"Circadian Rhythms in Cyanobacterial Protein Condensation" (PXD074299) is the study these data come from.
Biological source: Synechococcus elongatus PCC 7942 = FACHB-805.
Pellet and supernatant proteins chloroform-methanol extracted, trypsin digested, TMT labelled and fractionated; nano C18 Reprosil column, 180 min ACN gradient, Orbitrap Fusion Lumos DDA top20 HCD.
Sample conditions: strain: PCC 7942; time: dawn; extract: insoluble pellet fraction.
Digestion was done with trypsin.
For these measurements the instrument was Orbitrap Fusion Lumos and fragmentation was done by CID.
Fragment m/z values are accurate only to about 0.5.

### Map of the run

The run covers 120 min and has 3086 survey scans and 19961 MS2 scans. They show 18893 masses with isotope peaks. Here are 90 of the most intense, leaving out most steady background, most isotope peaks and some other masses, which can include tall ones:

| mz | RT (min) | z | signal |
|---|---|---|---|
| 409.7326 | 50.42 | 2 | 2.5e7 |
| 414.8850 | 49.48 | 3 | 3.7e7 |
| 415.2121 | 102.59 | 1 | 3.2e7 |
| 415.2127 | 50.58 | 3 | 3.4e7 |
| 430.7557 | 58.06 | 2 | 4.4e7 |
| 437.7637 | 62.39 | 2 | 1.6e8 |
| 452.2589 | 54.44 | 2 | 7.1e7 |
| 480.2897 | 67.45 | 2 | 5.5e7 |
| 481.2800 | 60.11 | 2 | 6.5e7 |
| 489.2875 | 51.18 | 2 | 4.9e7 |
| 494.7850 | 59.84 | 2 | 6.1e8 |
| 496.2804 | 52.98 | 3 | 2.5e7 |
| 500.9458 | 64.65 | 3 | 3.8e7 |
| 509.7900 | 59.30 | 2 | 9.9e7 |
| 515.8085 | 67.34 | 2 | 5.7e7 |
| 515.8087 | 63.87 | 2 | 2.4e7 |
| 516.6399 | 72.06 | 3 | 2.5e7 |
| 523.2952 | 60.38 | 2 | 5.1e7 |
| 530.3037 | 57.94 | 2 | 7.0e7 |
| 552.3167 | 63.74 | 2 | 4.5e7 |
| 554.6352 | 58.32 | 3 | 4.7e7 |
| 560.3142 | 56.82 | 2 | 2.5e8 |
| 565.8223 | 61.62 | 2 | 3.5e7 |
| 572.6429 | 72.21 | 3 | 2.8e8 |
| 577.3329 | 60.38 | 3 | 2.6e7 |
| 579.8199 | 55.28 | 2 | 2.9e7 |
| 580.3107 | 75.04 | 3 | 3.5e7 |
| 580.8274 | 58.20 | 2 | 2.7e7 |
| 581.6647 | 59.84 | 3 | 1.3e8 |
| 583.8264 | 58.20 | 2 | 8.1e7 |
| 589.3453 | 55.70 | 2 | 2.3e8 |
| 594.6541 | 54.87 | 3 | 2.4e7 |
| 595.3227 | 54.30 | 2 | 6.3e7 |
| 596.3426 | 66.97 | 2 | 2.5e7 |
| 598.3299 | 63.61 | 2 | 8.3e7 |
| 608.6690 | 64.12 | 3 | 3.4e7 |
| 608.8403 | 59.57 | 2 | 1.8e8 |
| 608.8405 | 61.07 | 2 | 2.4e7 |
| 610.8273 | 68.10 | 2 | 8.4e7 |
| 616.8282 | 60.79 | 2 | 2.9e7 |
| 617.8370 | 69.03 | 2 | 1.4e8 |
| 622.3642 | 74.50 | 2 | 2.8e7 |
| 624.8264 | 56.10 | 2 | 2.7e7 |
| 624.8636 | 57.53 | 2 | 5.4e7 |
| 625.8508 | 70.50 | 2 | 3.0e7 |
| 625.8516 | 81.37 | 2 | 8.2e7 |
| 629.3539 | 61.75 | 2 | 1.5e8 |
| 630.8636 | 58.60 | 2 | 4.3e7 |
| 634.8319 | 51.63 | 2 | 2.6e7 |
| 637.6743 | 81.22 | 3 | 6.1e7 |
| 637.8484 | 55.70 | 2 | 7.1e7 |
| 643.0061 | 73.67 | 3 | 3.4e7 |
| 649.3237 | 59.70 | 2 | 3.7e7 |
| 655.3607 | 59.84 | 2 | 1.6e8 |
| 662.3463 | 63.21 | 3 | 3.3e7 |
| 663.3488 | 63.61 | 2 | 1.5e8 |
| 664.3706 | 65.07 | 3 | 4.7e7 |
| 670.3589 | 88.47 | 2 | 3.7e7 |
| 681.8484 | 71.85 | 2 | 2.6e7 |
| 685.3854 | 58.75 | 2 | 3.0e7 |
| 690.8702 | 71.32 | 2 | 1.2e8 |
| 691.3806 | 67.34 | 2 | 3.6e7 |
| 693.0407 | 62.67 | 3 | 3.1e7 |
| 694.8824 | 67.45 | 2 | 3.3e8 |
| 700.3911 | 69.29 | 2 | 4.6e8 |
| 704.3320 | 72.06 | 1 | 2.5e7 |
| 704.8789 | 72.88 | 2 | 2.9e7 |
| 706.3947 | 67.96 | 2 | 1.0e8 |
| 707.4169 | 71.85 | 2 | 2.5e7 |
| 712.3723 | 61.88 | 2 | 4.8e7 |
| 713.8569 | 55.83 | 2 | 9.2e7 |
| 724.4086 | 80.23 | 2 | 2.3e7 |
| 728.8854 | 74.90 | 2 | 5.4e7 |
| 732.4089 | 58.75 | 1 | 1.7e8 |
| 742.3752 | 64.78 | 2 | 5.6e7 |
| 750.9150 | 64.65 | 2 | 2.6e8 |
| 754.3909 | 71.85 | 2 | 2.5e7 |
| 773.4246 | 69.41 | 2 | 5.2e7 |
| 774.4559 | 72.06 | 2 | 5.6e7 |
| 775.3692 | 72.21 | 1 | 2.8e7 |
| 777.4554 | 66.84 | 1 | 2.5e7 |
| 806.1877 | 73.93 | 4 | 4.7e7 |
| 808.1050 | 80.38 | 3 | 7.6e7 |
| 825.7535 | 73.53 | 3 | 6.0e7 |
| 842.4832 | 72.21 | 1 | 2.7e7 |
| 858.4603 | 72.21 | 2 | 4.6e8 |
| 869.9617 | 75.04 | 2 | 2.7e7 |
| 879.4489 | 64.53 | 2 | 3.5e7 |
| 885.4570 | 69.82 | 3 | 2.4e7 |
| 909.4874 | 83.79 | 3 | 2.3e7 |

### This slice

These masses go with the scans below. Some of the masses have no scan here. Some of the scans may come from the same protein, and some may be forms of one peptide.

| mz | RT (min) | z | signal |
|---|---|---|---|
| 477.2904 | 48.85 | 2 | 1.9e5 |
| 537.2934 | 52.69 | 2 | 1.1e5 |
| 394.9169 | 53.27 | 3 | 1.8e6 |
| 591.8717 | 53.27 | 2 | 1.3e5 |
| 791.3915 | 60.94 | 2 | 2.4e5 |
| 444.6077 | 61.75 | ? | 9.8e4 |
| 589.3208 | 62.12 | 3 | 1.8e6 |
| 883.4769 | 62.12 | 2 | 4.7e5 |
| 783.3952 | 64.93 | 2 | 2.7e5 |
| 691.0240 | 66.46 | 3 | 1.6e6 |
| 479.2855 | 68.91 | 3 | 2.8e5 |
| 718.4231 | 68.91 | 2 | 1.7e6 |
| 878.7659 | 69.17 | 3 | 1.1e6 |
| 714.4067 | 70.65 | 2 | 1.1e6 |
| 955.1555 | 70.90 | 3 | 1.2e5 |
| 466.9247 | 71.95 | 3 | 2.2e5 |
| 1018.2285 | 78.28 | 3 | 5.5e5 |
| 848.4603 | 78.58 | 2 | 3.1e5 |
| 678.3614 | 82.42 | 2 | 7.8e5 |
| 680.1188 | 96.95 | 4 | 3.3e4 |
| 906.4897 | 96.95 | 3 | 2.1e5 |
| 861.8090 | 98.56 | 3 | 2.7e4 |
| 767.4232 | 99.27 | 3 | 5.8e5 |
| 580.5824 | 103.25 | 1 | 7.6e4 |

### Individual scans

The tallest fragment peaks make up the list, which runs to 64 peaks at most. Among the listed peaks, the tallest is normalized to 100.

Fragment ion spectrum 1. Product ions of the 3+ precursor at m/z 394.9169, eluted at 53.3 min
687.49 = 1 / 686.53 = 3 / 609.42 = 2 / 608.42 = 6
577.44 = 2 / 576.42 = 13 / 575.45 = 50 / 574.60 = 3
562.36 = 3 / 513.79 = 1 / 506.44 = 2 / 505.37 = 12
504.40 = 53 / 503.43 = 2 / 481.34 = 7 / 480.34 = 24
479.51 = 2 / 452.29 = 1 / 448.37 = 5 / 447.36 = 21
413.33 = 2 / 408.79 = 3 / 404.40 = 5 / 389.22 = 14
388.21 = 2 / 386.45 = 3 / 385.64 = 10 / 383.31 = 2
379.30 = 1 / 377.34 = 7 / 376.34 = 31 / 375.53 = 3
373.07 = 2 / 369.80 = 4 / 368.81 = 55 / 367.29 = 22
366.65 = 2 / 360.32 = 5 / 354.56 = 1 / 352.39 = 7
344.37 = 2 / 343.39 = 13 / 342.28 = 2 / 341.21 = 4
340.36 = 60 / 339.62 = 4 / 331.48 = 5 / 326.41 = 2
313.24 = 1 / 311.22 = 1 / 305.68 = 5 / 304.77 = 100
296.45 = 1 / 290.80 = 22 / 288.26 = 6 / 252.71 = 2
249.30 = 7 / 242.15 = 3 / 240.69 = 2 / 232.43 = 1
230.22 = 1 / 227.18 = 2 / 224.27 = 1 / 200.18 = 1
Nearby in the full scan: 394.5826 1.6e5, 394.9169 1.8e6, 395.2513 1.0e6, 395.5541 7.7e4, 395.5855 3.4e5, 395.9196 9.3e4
Peak annotations: {"y1 +K[TMT6plex]": 376.34, "y2 +A": 447.36, "y3 +G": 504.40, "y4 +A": 575.45, "y4^2": 288.26, "y5^2 +Q": 352.39, "y6^2 +I": 408.79, "b1 +[TMT6plex]-H": 367.29, "b2 +I": 480.34, "b3 +Q": 608.42, "b3^2": 304.77, "b4^2 +A": 340.36, "b5^2 +G": 368.81, "b6^2 +A": 404.40, "prec-H2O^3": 389.22, "y1 M+1": 377.34, "y2 M+1": 448.37, "b2 M+1": 481.34, "y3 M+1": 505.37, "y4 M+1": 576.42, "b3 M+1": 609.42}
Peptide matches:
  [TMT6plex]-HIQAGAK[TMT6plex] [99%]
Protein: Glyceraldehyde-3-phosphate dehydrogenase (gap2, Q9R6W2)

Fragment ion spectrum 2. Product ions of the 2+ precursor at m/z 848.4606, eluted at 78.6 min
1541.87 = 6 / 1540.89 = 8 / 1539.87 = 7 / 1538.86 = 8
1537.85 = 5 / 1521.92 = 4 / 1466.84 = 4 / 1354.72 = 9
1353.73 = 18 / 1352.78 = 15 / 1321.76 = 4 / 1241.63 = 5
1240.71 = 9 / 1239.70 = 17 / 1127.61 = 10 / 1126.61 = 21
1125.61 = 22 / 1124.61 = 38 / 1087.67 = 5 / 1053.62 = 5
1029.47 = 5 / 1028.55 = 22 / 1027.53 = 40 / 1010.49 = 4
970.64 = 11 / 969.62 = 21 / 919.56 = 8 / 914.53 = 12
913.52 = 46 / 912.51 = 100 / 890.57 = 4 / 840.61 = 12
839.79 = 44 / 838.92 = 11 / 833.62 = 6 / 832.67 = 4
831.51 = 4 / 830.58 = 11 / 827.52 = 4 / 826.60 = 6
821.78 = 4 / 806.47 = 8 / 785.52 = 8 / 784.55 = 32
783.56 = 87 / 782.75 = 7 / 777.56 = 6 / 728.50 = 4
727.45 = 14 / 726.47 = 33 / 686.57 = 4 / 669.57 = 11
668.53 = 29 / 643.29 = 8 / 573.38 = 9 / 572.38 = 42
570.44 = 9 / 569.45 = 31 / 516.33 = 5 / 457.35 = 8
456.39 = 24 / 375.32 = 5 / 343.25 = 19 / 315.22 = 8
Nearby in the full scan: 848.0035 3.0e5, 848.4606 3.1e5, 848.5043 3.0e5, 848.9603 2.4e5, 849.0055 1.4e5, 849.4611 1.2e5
Peak annotations: {"y3 +SLR": 375.32, "y7": 777.56, "y8 +L": 890.57, "y9 +Y": 1053.62, "y10 +A": 1124.61, "y11 +D": 1239.70, "y12 +N": 1353.73, "b1 +[TMT6plex]-L": 343.25, "b2 +N": 457.35, "b3 +D": 572.38, "b4 +A": 643.29, "b5 +Y": 806.47, "b6 +L": 919.56, "b10": 1321.76, "b12 +SL": 1521.92, "y12-H2O^2": 668.53, "b8-H2O": 1087.67, "a1": 315.22, "prec-H2O^2": 839.79, "y10 M+1": 1125.61, "y11 M+1": 1240.71, "y12 M+1": 1354.72}
Peptide matches:
  [TMT6plex]-LNDAYLSVSESLR [99%]
Protein: CTP synthase (pyrG, Q54775)

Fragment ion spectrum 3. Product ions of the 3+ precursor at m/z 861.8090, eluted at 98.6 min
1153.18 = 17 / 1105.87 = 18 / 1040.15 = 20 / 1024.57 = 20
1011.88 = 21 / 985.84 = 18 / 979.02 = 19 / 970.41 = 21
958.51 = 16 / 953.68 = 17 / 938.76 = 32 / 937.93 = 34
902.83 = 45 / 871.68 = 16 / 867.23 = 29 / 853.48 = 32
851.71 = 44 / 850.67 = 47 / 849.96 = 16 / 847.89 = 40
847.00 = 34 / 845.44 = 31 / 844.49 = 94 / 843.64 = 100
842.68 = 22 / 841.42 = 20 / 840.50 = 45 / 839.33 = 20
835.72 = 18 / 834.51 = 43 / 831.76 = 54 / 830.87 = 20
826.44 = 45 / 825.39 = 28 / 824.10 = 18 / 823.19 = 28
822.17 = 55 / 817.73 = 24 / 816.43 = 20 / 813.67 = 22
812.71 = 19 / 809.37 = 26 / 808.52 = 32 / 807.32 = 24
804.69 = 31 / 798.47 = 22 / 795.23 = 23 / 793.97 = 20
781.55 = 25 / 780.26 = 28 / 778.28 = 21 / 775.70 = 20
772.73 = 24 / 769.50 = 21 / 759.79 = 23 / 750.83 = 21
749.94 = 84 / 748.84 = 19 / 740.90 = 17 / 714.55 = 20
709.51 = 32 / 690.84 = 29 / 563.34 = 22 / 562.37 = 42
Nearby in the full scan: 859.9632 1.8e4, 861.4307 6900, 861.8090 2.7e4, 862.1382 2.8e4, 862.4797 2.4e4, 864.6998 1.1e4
Peak annotations: {"y3 +GEK[TMT6plex]": 562.37, "y4 +F": 709.51, "b7": 985.84, "b11^2": 714.55, "b12^2 +A": 749.94, "b13^2 +Y": 831.76, "b14^2 +A": 867.23, "b15^2 +A": 902.83, "b16^2 +A": 937.93, "b17^2 +F": 1011.88, "b18^2 +G": 1040.15}
Peptide matches:
  [TMT6plex]-TVLTEVLEANQAYAAAFGEK[TMT6plex] [90%]
Protein: carbonic anhydrase (Synpcc7942_B2619, Q8KUU1)

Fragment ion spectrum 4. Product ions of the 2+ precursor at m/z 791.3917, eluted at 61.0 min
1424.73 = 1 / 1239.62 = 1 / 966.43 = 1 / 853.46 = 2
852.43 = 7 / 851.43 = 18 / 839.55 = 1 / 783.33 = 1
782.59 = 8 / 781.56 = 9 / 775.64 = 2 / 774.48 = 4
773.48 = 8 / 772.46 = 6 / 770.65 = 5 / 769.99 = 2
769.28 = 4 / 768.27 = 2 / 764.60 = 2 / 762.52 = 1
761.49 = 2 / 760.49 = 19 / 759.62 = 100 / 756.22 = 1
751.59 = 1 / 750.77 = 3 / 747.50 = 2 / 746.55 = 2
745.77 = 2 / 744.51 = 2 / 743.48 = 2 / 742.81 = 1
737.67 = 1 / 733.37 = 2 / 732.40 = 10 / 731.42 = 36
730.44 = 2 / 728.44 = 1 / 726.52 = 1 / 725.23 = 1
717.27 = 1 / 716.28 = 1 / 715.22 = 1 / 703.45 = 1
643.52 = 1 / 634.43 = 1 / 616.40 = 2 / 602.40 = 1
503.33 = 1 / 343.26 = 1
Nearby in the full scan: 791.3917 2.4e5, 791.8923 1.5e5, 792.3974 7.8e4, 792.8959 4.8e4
Peak annotations: {"y7": 851.43, "b5": 731.42, "b5 M+1": 732.40, "y7 M+1": 852.43}
Peptide matches:
  [TMT6plex]-ISGEDPYATPM[Oxidation]R [90%]
Protein: succinate dehydrogenase (Synpcc7942_0641, Q31QJ6)

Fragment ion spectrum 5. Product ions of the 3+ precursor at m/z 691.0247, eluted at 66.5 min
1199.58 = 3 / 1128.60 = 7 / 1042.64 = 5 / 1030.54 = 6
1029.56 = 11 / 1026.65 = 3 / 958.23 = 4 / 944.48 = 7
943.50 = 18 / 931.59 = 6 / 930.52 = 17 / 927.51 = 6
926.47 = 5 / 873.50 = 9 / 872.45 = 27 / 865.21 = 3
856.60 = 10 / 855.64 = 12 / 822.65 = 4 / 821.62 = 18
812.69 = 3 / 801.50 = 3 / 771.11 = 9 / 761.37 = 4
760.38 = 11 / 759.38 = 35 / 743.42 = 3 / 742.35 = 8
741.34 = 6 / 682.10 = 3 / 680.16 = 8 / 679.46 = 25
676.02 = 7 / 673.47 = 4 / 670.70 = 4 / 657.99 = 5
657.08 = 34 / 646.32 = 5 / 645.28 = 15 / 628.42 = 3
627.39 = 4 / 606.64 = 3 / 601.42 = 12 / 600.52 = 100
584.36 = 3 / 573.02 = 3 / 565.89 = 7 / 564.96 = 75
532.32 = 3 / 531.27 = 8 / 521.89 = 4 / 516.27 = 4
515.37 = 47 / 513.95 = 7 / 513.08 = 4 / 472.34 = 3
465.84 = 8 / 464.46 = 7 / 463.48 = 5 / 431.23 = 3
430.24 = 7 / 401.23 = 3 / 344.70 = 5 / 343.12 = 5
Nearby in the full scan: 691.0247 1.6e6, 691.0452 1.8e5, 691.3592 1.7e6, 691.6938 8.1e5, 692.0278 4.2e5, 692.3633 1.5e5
Peak annotations: {"y3 +D[Dehydrated]AR": 343.12, "y4 +S": 430.24, "y5 +T": 531.27, "y6 +N": 645.28, "y7 +N": 759.38, "y8 +I": 872.45, "y9 +A": 943.50, "y10 +V": 1042.64, "y10^2": 521.89, "b5": 801.50, "b6 +E": 930.52, "b6^2": 465.84, "b7 +V": 1029.56, "b7^2": 515.37, "b8 +V": 1128.60, "b8^2": 564.96, "b9 +A": 1199.58, "b9^2": 600.52, "b10^2 +I": 657.08, "b12^2 +NN": 771.11, "b13^2 +T": 821.62, "y7-NH3": 742.35, "y9-NH3": 926.47, "y4 M+1": 431.23, "y5 M+1": 532.32, "y6 M+1": 646.32, "y7-NH3 M+1": 743.42, "y7 M+1": 760.38, "y8 M+1": 873.50, "b6 M+1": 931.59, "y9 M+1": 944.48, "b7 M+1": 1030.54}
Peptide matches:
  [TMT6plex]-QNTDLEVVAINNTSD[Dehydrated]AR [65%]
  [TMT6plex]-QNTDLEVVAINNTS[Dehydrated]DAR [10%]
  [TMT6plex]-QNTDLEVVAINNT[Dehydrated]SDAR [5%]
Same sequence; the site is what is uncertain.
Protein: Glyceraldehyde-3-phosphate dehydrogenase (gap2, Q9R6W2)

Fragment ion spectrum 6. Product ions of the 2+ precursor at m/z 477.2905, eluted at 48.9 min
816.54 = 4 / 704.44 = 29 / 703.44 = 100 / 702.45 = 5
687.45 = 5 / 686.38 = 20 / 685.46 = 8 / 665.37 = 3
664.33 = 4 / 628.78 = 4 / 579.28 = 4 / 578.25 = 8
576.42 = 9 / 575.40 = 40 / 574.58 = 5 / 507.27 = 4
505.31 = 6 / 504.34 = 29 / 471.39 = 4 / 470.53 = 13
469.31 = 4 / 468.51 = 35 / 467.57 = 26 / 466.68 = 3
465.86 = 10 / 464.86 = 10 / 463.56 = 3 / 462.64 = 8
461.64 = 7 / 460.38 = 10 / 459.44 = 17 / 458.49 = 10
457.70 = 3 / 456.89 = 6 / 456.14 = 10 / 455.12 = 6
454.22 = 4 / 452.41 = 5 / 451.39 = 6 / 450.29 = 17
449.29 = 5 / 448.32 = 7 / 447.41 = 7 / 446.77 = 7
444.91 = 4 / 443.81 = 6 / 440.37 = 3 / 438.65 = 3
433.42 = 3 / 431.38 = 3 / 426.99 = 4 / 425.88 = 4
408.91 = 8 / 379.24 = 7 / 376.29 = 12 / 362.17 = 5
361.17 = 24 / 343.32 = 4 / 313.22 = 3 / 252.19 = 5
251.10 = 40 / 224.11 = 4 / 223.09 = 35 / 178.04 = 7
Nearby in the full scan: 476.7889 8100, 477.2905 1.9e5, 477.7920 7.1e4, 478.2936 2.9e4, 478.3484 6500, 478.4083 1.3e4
Compared with scan 1, the neutral mass is about 229.16 Da lighter. Recurring here: that scan's y1, y2, y3 and y4. Moved by the same mass: scan 1's b2 to 251.10, b3 to 379.24.
Peak annotations: {"y1 +K[TMT6plex]": 376.29, "y2 +A": 447.41, "y3 +G": 504.34, "y4 +A": 575.40, "y5 +Q": 703.44, "y6 +I": 816.54, "b2 +HI": 251.10, "b3 +Q": 379.24, "b4 +A": 450.29, "b5 +G": 507.27, "b6 +A": 578.25, "y5-H2O": 685.46, "y5-NH3": 686.38, "b3-H2O": 361.17, "a2": 223.09, "prec-H2O^2": 468.51, "b4 M+1": 451.39, "y3 M+1": 505.31, "y4 M+1": 576.42, "b6 M+1": 579.28, "y5-NH3 M+1": 687.45, "y5 M+1": 704.44}
Peptide matches:
  HIQAGAK[TMT6plex] [99%]
Protein: Glyceraldehyde-3-phosphate dehydrogenase (gap2, Q9R6W2)

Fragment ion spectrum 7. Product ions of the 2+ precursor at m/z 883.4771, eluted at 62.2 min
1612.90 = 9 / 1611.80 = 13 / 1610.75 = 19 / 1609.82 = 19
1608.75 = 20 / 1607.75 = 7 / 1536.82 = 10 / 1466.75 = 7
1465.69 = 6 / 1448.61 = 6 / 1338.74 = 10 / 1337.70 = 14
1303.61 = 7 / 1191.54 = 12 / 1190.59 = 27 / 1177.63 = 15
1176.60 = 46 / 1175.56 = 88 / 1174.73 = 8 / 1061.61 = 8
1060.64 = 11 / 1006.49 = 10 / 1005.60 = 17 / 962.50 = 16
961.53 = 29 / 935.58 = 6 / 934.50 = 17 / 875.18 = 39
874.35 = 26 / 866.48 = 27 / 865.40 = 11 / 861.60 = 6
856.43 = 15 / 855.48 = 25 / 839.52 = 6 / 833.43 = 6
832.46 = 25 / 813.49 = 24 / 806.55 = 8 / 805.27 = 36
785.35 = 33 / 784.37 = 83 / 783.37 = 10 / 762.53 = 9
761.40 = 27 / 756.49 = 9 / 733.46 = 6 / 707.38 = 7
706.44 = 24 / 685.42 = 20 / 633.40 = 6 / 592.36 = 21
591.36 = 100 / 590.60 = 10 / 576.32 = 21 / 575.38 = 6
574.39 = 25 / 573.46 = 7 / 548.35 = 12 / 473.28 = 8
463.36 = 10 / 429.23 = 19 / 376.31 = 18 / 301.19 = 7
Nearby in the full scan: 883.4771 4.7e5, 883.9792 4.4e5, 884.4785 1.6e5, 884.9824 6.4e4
Peak annotations: {"y1 +K[TMT6plex]": 376.31, "y2 +S": 463.36, "y3 +Q": 591.36, "y4 +D": 706.44, "y5 +V": 805.27, "y6 +E": 934.50, "y7 +A": 1005.60, "y9 +GQ": 1190.59, "y10 +F": 1337.70, "y11 +Q": 1465.69, "b1 +[TMT6plex]-A": 301.19, "b2 +Q": 429.23, "b3 +F": 576.32, "b4 +G": 633.40, "b5 +Q": 761.40, "b6 +A": 832.46, "b7 +E": 961.53, "b8 +V": 1060.64, "b9 +D": 1175.56, "b10 +Q": 1303.61, "y3-H2O": 573.46, "y3-NH3": 574.39, "y11-NH3": 1448.61, "a3": 548.35, "prec-H2O^2": 874.35, "y3-NH3 M+1": 575.38, "y3 M+1": 592.36, "y4 M+1": 707.38, "b5 M+1": 762.53, "b6 M+1": 833.43, "y6 M+1": 935.58, "b7 M+1": 962.50, "y7 M+1": 1006.49, "b8 M+1": 1061.61, "b9 M+1": 1176.60, "y9 M+1": 1191.54, "y10 M+1": 1338.74, "y11 M+1": 1466.75}
Peptide matches:
  [TMT6plex]-AQFGQAEVDQSK[TMT6plex] [99%]
Protein: DUF3747 domain-containing protein (Synpcc7942_1338, Q31NK1)

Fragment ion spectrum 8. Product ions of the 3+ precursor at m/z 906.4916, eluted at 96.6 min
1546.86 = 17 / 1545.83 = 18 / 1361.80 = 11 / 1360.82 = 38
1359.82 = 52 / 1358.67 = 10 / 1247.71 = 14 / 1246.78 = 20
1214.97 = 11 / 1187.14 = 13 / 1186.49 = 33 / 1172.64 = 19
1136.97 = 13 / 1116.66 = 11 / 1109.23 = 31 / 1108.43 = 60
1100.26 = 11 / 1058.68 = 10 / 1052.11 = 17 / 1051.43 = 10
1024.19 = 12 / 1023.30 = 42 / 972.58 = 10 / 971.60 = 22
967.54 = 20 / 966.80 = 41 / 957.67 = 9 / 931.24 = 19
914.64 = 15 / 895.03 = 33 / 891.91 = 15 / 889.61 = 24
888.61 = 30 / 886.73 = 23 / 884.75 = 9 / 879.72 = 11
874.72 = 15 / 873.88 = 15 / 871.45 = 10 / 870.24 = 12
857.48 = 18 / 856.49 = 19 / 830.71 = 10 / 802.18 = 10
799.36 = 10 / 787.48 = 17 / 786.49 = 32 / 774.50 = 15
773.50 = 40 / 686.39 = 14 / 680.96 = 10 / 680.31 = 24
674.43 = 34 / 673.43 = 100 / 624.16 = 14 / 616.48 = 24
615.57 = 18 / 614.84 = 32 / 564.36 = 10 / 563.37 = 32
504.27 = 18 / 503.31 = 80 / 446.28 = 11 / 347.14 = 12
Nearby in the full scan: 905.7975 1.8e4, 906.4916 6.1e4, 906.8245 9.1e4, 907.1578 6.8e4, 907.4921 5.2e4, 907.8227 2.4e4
Peak annotations: {"y3 +GDR": 347.14, "y4 +V": 446.28, "y5 +G": 503.31, "y6 +I": 616.48, "y7 +G": 673.43, "y8 +L": 786.49, "y10 +GA": 914.64, "y11 +G": 971.60, "y12 +S": 1058.68, "y14 +GG": 1172.64, "y16 +GE": 1358.67, "b3 +[TMT6plex]-FSV": 563.37, "b5 +PI": 773.50, "b6 +L": 886.73, "b9 +C[Carbamidomethyl]TV": 1246.78, "b10 +I": 1359.82, "b12 +GE": 1545.83, "b13^2 +G": 802.18, "b14^2 +G": 830.71, "b15^2 +S": 873.88, "b17^2 +GG": 931.24, "b18^2 +A": 966.80, "b19^2 +L": 1023.30, "b21^2 +GI": 1108.43, "b22^2 +G": 1136.97, "b23^2 +V": 1186.49, "b24^2 +G": 1214.97, "b18-H2O^2": 957.67, "y5 M+1": 504.27, "b3 M+1": 564.36, "y7 M+1": 674.43, "b5 M+1": 774.50, "y8 M+1": 787.48, "y11 M+1": 972.58, "b9 M+1": 1247.71, "b10 M+1": 1360.82, "b12 M+1": 1546.86}
Peptide matches:
  [TMT6plex]-FSVPILC[Carbamidomethyl]TVIGEGGSGGALGIGVGDR [99%]
Protein: Acetyl-coenzyme A carboxylase carboxyl transferase subunit alpha (accA, Q54766)

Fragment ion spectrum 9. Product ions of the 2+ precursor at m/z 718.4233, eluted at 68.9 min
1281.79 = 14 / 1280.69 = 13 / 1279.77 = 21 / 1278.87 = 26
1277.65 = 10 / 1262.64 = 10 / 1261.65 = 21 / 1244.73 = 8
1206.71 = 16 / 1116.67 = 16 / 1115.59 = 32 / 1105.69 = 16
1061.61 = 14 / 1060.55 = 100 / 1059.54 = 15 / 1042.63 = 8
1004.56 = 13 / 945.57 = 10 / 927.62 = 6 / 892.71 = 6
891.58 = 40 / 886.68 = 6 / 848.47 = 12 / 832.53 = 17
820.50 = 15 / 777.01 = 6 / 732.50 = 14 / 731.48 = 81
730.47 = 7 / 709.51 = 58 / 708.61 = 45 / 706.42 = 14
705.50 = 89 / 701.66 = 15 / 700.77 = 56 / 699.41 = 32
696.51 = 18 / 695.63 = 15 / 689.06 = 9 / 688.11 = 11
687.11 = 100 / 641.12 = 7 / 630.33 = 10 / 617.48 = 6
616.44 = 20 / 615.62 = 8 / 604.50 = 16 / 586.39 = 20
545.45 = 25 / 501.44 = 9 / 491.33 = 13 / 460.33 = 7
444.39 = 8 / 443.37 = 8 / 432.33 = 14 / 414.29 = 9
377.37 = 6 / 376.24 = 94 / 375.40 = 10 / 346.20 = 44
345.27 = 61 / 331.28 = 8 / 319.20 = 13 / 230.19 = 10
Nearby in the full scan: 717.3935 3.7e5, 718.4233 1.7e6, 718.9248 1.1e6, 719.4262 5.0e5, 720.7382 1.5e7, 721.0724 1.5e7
Peak annotations: {"y1 +K[TMT6plex]": 376.24, "y2 +D": 491.33, "y3 +L": 604.50, "y4 +T": 705.50, "y5 +N[Deamidated]": 820.50, "y6 +A": 891.58, "y7 +L": 1004.56, "y8 +T": 1105.69, "b1 +[TMT6plex]-T": 331.28, "b2 +T": 432.33, "b3 +L": 545.45, "b4 +A": 616.44, "b5 +N[Deamidated]": 731.48, "b6 +T": 832.53, "b7 +L": 945.57, "b8 +D": 1060.55, "y3-H2O": 586.39, "b2-H2O": 414.29, "b7-H2O": 927.62, "b8-H2O": 1042.63, "prec-H2O^2": 709.51, "y1 M+1": 377.37, "b4 M+1": 617.48, "y4 M+1": 706.42, "b5 M+1": 732.50, "y6 M+1": 892.71, "b8 M+1": 1061.61}
Peptide matches:
  [TMT6plex]-TTLAN[Deamidated]TLDK[TMT6plex] [98%]
Protein: Thioredoxin 1 (trxA, P12243)

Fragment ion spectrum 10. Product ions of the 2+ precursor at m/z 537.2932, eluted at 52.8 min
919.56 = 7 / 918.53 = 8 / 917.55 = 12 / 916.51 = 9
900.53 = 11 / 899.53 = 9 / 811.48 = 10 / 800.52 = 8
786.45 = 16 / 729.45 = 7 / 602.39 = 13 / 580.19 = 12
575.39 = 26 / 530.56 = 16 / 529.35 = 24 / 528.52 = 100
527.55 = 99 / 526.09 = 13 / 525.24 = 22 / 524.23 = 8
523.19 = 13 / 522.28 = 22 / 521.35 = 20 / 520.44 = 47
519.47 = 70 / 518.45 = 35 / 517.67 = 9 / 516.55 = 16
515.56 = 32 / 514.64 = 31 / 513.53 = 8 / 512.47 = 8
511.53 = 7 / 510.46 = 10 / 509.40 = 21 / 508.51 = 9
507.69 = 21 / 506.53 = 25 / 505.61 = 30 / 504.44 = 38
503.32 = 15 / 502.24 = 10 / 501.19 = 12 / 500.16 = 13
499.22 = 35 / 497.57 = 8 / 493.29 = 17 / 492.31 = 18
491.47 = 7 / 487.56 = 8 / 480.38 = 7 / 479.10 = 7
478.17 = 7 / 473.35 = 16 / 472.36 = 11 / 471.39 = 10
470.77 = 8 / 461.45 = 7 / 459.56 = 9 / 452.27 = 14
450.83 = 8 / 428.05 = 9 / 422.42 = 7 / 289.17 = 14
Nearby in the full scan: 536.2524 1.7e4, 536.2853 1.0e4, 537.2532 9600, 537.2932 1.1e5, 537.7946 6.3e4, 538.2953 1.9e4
Peak annotations: {"y4": 499.22, "y6 +TE": 729.45, "b3 +[TMT6plex]-DTE": 575.39, "b5 +PQ": 800.52, "b6 +V": 899.53, "prec-H2O^2": 528.52, "y4 M+1": 500.16}
Peptide matches:
  [TMT6plex]-DTEPQVR [35%]
Protein: TPR repeat (Synpcc7942_1025, Q31PG4), if the peptide is right

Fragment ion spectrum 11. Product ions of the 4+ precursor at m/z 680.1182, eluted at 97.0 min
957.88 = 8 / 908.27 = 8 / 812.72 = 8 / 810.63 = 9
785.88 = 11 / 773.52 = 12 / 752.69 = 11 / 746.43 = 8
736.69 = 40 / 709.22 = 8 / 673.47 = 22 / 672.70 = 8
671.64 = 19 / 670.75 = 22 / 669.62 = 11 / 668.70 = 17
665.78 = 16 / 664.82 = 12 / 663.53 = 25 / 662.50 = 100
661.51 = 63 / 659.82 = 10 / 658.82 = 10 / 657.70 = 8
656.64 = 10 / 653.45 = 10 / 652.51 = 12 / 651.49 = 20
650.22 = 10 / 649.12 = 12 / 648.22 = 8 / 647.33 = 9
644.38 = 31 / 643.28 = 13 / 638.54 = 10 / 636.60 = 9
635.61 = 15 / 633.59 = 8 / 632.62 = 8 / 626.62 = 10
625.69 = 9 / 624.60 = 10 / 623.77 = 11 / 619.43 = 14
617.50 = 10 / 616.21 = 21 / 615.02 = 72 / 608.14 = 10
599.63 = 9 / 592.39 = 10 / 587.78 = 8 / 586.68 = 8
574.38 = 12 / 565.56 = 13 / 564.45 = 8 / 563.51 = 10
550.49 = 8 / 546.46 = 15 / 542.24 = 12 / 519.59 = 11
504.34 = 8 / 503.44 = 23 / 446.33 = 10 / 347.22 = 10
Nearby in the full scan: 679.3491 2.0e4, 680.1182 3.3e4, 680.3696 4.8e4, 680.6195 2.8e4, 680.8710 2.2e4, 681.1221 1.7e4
Same neutral mass as scan 8, at another charge and at about the same time. The peaks in common include scan 8's b3, b5, y3, y4, y5 and y7.
Peak annotations: {"y3 +GDR": 347.22, "y4 +V": 446.33, "y5 +G": 503.44, "y7 +GI": 673.47, "y14^2": 586.68, "y15^2 +E": 651.49, "y17^2 +IG": 736.69, "y18^2 +V": 785.88, "b3 +[TMT6plex]-FSV": 563.51, "b5 +PI": 773.52, "y5 M+1": 504.34}
Peptide matches:
  [TMT6plex]-FSVPILC[Carbamidomethyl]TVIGEGGSGGALGIGVGDR [90%]
Protein: Acetyl-coenzyme A carboxylase carboxyl transferase subunit alpha (accA, Q54766)

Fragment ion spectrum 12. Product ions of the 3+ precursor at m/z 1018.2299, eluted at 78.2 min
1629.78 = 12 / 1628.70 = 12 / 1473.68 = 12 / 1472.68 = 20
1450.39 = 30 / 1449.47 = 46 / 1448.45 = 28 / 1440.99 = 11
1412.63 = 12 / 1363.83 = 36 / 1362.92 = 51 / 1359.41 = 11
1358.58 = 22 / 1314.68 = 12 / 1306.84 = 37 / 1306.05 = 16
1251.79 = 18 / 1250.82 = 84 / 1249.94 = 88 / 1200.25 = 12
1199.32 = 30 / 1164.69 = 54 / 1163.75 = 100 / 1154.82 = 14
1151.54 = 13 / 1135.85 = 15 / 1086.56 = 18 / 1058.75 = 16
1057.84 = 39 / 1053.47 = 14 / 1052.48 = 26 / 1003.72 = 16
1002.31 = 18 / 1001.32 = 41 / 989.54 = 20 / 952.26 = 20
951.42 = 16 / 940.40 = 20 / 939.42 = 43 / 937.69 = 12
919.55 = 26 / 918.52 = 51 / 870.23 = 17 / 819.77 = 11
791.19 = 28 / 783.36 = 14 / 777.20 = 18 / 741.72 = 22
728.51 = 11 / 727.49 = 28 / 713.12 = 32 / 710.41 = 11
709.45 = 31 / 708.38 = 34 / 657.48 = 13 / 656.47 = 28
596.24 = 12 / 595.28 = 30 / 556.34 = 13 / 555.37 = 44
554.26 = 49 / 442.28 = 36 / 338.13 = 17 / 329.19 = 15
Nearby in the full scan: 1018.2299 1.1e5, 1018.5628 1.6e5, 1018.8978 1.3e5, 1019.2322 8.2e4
Peak annotations: {"y2 +YR": 338.13, "y4 +SE": 554.26, "y6 +ND": 783.36, "y8 +GV": 939.42, "y9 +I": 1052.48, "y10 +V": 1151.54, "y11 +Y": 1314.68, "y12^2 +T": 708.38, "y13 +G": 1472.68, "y15 +GV": 1628.70, "y18^2 +K[TMT6plex]GE": 1086.56, "y20^2 +PG": 1163.75, "y21^2 +A": 1199.32, "y22^2 +T": 1249.94, "y23^2 +I": 1306.05, "y24^2 +L": 1362.92, "b1 +[TMT6plex]-V": 329.19, "b2 +L": 442.28, "b4 +IT": 656.47, "b5 +A": 727.49, "b10^2": 713.12, "b11^2 +G": 741.72, "b12^2 +V": 791.19, "b13^2 +G": 819.77, "b14^2 +T": 870.23, "b15^2 +Y": 951.42, "b16^2 +V": 1001.32, "b17^2 +I": 1057.84, "b19^2 +GV": 1135.85, "b23^2": 1358.58, "y20-H2O^2": 1154.82, "b4 M+1": 657.48, "b5 M+1": 728.51, "y8 M+1": 940.40, "y9 M+1": 1053.47, "y13 M+1": 1473.68, "y15 M+1": 1629.78}
Peptide matches:
  [TMT6plex]-VLITAPGK[TMT6plex]GEGVGTYVIGVNDSEYR [99%]
Protein: Glyceraldehyde-3-phosphate dehydrogenase (gap2, Q9R6W2)

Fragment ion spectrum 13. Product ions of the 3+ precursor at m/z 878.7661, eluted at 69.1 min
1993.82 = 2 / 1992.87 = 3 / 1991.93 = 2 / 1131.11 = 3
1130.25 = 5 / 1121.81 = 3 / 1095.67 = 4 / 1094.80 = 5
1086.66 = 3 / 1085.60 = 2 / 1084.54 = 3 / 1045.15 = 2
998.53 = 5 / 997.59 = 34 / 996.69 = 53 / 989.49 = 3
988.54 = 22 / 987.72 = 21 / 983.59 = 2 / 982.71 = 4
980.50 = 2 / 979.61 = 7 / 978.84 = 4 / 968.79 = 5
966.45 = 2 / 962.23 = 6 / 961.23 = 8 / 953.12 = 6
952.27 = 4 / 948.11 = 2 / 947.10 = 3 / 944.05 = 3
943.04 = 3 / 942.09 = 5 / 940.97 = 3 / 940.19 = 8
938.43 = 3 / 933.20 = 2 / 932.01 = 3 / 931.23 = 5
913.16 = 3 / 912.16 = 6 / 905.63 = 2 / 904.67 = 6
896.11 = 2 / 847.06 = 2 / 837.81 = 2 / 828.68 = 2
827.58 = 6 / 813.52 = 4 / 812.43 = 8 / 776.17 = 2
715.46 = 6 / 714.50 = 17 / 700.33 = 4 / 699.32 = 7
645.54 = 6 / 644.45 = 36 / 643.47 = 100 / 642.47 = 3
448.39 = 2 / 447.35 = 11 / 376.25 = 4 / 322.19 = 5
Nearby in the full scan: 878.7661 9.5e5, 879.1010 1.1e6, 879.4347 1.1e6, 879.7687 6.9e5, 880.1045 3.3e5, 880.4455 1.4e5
Peak annotations: {"y1 +K[TMT6plex]": 376.25, "y2 +A": 447.35, "y4 +PV": 643.47, "y4^2": 322.19, "y5 +A": 714.50, "y6 +L": 827.58, "y12^2": 776.17, "y15^2 +SNA": 912.16, "y16^2 +I": 968.79, "b6": 699.32, "b7 +I": 812.43, "b10 +SNA": 1084.54, "b16^2": 904.67, "b17^2 +L": 961.23, "b18 +A": 1991.93, "b18^2": 996.69, "b20^2 +PV": 1094.80, "b21^2 +A": 1130.25, "y7 or b18-H2O^2": 987.72, "y2 M+1": 448.39, "y4 M+1": 644.45, "b6 M+1": 700.33, "y5 M+1": 715.46, "b7 M+1": 813.52, "y6 M+1": 828.68, "b18 M+1": 1992.87}
Peptide matches:
  HEDFAVISNASC[Carbamidomethyl]TTNC[Carbamidomethyl]LAPVAK[TMT6plex] [90%]
Protein: Glyceraldehyde-3-phosphate dehydrogenase (gap2, Q9R6W2)

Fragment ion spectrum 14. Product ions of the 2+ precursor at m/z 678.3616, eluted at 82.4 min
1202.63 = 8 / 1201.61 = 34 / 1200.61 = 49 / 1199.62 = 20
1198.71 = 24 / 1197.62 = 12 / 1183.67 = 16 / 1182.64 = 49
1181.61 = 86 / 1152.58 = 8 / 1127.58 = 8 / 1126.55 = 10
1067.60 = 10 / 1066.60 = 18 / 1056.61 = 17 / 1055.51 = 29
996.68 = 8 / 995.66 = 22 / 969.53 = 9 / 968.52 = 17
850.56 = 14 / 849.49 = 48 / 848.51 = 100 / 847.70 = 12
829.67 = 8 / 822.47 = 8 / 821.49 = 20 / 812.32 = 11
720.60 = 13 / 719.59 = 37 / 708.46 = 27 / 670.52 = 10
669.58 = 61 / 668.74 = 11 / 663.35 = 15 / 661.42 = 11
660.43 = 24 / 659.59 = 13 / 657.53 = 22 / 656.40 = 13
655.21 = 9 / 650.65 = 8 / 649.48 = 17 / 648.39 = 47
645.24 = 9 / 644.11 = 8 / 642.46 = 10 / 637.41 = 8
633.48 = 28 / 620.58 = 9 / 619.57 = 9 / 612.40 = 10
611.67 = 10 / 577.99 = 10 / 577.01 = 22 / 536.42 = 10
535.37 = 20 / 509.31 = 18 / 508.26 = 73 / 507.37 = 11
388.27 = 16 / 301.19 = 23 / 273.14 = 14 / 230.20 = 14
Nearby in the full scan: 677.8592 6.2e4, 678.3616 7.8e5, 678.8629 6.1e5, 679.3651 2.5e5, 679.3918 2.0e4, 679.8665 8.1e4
Peak annotations: {"y4": 508.26, "y5 +E": 637.41, "y6 +A": 708.46, "y7 +L": 821.49, "y8 +F": 968.52, "y9 +S": 1055.51, "b1 +[TMT6plex]-A": 301.19, "b2 +S": 388.27, "b3 +F": 535.37, "b4 +L": 648.39, "b5 +A": 719.59, "b6 +E": 848.51, "b7 +F": 995.66, "b8 +A": 1066.60, "b9 +D": 1181.61, "a3": 507.37, "y2-NH3 or a1": 273.14, "prec-H2O^2": 669.58, "y4 M+1": 509.31, "b4 M+1": 649.48, "b5 M+1": 720.60, "y7 M+1": 822.47, "b6 M+1": 849.49, "y8 M+1": 969.53, "b7 M+1": 996.68, "y9 M+1": 1056.61, "b8 M+1": 1067.60, "b9 M+1": 1182.64}
Peptide matches:
  [TMT6plex]-ASFLAEFADR [99%]
Protein: Uncharacterized protein (Synpcc7942_1267, Q31NS2)

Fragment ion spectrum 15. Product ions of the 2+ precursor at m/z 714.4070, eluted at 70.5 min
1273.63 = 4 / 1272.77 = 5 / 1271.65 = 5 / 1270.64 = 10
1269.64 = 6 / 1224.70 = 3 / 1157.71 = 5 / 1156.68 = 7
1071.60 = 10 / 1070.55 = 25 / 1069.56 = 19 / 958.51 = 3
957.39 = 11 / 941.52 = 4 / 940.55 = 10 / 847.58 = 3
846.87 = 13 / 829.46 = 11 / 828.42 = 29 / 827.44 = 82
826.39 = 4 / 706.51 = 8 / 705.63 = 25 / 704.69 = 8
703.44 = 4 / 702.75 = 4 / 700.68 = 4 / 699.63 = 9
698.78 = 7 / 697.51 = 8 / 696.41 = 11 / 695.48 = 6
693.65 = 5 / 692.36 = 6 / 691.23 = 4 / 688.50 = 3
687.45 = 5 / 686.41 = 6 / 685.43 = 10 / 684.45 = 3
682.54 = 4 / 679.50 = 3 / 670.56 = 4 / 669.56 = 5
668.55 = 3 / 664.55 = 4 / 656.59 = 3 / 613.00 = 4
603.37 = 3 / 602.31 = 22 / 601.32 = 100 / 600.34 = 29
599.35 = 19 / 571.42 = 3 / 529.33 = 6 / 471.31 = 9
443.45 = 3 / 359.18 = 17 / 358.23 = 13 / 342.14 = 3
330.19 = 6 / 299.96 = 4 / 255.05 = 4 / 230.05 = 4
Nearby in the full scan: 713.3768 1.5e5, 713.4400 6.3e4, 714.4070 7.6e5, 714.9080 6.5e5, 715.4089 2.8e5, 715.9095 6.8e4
Peak annotations: {"y3 +SPR": 359.18, "y5 +LE": 601.32, "y7 +LD": 829.46, "y8 +Q": 957.39, "y9 +I": 1070.55, "b1 +[TMT6plex]-Q": 358.23, "b2 +I": 471.31, "b3 +Q": 599.35, "b5 +LD": 827.44, "b6 +L": 940.55, "b7 +E": 1069.56, "b8 +S": 1156.68, "y2-NH3": 255.05, "y3-NH3": 342.14, "b4-NH3": 695.48, "a1": 330.19, "a3": 571.42, "a4": 684.45, "prec-H2O^2": 705.63, "y5 M+1": 602.31, "b5 M+1": 828.42, "b6 M+1": 941.52, "y8 M+1": 958.51, "y9 M+1": 1071.60, "b8 M+1": 1157.71}
Peptide matches:
  [TMT6plex]-QIQLDLESPR [99%]
Protein: ATPase (Synpcc7942_0178, Q31RV9)

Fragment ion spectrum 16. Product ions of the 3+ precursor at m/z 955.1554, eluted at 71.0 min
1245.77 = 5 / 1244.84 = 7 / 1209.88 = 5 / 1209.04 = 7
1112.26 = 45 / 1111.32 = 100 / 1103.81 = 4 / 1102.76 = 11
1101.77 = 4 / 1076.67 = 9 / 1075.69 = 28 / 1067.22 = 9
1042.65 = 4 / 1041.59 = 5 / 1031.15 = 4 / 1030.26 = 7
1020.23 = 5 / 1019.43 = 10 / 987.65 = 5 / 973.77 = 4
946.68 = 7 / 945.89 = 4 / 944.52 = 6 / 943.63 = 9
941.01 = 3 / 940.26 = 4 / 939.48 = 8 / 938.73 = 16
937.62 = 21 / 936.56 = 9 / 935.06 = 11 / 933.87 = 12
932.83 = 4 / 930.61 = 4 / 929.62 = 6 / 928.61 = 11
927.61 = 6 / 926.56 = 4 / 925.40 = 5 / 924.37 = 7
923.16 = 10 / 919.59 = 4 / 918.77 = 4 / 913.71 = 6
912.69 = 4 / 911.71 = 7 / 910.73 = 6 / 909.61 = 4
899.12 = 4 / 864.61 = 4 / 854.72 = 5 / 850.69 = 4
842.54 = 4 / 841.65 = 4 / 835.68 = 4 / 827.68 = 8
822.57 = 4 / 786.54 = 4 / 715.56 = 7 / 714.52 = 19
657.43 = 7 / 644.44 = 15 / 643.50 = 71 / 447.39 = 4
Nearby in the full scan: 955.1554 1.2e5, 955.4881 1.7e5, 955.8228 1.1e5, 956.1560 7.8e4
Against scan 13, this peptide measures about 229.17 Da heavier. Recurring here: that scan's y2, y4, y5 and y6. Shifted by that mass, divided by the ion's charge: that scan's b6 to 928.61, b7 to 1041.59, b16^2 to 1019.43, b17^2 to 1075.69, b18^2 to 1111.32.
Peak annotations: {"y2 +AK[TMT6plex]": 447.39, "y4 +PV": 643.50, "y5 +A": 714.52, "y6 +L": 827.68, "y7 +C[Carbamidomethyl]": 987.65, "y8 +N": 1101.77, "b6": 928.61, "b7 +I": 1041.59, "b16^2": 1019.43, "b17^2 +L": 1075.69, "b18^2 +A": 1111.32, "b21^2 +PVA": 1244.84, "y4 M+1": 644.44, "y5 M+1": 715.56, "b6 M+1": 929.62, "b7 M+1": 1042.65}
Peptide matches:
  [TMT6plex]-HEDFAVISNASC[Carbamidomethyl]TTNC[Carbamidomethyl]LAPVAK[TMT6plex] [90%]
Protein: Glyceraldehyde-3-phosphate dehydrogenase (gap2, Q9R6W2)

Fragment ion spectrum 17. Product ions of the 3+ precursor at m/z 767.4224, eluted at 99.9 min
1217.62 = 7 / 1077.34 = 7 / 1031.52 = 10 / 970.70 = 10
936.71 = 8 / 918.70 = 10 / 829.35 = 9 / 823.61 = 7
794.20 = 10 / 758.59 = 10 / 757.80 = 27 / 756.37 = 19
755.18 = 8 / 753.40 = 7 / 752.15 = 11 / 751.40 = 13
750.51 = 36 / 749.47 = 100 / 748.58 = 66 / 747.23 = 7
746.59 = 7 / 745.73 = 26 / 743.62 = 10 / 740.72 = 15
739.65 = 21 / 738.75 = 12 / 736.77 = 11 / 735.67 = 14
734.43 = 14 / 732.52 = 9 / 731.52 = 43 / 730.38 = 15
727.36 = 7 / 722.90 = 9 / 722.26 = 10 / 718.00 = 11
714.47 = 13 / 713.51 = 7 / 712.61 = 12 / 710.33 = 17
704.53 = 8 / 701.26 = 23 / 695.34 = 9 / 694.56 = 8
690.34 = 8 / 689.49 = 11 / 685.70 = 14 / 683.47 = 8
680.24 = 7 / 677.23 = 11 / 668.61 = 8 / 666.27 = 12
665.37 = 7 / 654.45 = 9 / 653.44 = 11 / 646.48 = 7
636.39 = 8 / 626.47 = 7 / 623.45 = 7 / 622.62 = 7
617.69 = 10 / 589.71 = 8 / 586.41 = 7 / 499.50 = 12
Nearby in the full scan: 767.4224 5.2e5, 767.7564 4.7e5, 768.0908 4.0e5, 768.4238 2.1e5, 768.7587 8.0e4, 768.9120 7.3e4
Peak annotations: {"y6": 710.33, "y7 +I": 823.61, "y13^2": 756.37, "b6": 918.70, "b7 +L": 1031.52, "b9 +GE": 1217.62, "b10^2 +L": 666.27, "b11^2 +M[Oxidation]": 739.65, "y11-H2O^2": 626.47, "y8 or y17-H2O^2": 970.70}
Peptide matches:
  [TMT6plex]-LADFLELGELM[Oxidation]IVDALHR [90%]
Protein: succinate dehydrogenase (Synpcc7942_0641, Q31QJ6)

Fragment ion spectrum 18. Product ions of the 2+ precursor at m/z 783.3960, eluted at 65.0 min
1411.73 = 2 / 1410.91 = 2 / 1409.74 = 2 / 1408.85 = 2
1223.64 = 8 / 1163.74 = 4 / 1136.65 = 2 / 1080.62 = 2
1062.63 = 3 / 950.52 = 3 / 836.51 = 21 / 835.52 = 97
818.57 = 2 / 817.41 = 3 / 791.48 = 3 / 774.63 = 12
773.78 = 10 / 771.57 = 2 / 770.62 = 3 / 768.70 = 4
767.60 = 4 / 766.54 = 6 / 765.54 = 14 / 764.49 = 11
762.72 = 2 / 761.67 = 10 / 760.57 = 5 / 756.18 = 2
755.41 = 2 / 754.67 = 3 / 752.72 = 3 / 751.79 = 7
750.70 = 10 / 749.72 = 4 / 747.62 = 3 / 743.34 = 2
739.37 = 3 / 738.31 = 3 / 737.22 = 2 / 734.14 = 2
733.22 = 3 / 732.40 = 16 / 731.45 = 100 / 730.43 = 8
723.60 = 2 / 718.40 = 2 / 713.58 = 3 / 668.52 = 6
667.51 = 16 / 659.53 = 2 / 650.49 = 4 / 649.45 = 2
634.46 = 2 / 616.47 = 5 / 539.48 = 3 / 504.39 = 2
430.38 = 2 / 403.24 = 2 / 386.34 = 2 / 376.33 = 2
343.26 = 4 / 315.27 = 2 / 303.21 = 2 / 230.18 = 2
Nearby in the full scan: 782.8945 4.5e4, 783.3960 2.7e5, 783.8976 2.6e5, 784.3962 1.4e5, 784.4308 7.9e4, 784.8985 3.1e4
Peak annotations: {"y3 +PMR": 403.24, "y4 +T": 504.39, "y6 +YA": 738.31, "y7 +P": 835.52, "y8 +D": 950.52, "y10 +GE": 1136.65, "y11 +S": 1223.64, "b1 +[TMT6plex]-I": 343.26, "b2 +S": 430.38, "b4 +GE": 616.47, "b5 +D": 731.45, "b8 +PYA": 1062.63, "b9 +T": 1163.74, "y3-NH3": 386.34, "y7-H2O": 817.41, "b5-H2O": 713.58, "prec-H2O^2": 774.63, "b5 M+1": 732.40, "y7 M+1": 836.51}
Peptide matches:
  [TMT6plex]-ISGEDPYATPMR [99%]
Protein: succinate dehydrogenase (Synpcc7942_0641, Q31QJ6)

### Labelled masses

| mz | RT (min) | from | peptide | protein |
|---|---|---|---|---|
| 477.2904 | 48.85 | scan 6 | HIQAGAK[TMT6plex] | gap2 |
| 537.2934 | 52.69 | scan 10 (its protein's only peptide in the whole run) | [TMT6plex]-DTEPQVR (only a guess) | TPR repeat (Q31PG4), if the peptide is right (rests on one peptide) |
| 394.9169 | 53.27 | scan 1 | [TMT6plex]-HIQAGAK[TMT6plex] | gap2 |
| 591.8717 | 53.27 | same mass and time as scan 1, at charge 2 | [TMT6plex]-HIQAGAK[TMT6plex] | gap2 |
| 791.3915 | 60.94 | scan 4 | [TMT6plex]-ISGEDPYATPM[Oxidation]R | succinate dehydrogenase (Q31QJ6) |
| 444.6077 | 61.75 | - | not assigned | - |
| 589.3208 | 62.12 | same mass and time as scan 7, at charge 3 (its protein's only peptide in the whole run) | [TMT6plex]-AQFGQAEVDQSK[TMT6plex] | DUF3747 domain-containing protein (Q31NK1) (rests on one peptide) |
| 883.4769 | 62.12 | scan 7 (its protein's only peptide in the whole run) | [TMT6plex]-AQFGQAEVDQSK[TMT6plex] | DUF3747 domain-containing protein (Q31NK1) (rests on one peptide) |
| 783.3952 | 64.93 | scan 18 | [TMT6plex]-ISGEDPYATPMR | succinate dehydrogenase (Q31QJ6) |
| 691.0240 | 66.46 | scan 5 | [TMT6plex]-QNTDLEVVAINNTSD[Dehydrated]AR (site uncertain) | gap2 |
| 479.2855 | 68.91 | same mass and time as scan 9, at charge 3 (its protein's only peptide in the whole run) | [TMT6plex]-TTLAN[Deamidated]TLDK[TMT6plex] | trxA (rests on one peptide) |
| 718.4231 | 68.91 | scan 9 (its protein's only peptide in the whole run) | [TMT6plex]-TTLAN[Deamidated]TLDK[TMT6plex] | trxA (rests on one peptide) |
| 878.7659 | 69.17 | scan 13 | HEDFAVISNASC[Carbamidomethyl]TTNC[Carbamidomethyl]LAPVAK[TMT6plex] | gap2 |
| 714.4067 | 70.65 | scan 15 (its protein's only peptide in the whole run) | [TMT6plex]-QIQLDLESPR | ATPase (Q31RV9) (rests on one peptide) |
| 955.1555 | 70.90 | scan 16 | [TMT6plex]-HEDFAVISNASC[Carbamidomethyl]TTNC[Carbamidomethyl]LAPVAK[TMT6plex] | gap2 |
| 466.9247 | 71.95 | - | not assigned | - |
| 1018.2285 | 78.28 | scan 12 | [TMT6plex]-VLITAPGK[TMT6plex]GEGVGTYVIGVNDSEYR | gap2 |
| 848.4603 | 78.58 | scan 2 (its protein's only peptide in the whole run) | [TMT6plex]-LNDAYLSVSESLR | pyrG (rests on one peptide) |
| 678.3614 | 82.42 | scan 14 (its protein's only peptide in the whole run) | [TMT6plex]-ASFLAEFADR | Uncharacterized protein (Q31NS2) (rests on one peptide) |
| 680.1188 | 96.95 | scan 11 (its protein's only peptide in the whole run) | [TMT6plex]-FSVPILC[Carbamidomethyl]TVIGEGGSGGALGIGVGDR | accA (rests on one peptide) |
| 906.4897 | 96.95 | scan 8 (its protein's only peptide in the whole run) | [TMT6plex]-FSVPILC[Carbamidomethyl]TVIGEGGSGGALGIGVGDR | accA (rests on one peptide) |
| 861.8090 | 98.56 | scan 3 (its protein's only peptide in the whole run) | [TMT6plex]-TVLTEVLEANQAYAAAFGEK[TMT6plex] | carbonic anhydrase (Q8KUU1) (rests on one peptide) |
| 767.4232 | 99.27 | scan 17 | [TMT6plex]-LADFLELGELM[Oxidation]IVDALHR | succinate dehydrogenase (Q31QJ6) |
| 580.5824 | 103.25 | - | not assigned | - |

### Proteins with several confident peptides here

- Scans 1, 5, 6, 12, 13 and 16: 4 peptides of Glyceraldehyde-3-phosphate dehydrogenase (gap2, Q9R6W2). These scans cover residues 25-41, 111-117 and 119-165 of its 339 residues.
- Scans 4, 17 and 18: 2 peptides of succinate dehydrogenase (Synpcc7942_0641, Q31QJ6). These scans cover residues 384-395 and 559-576 of its 635 residues.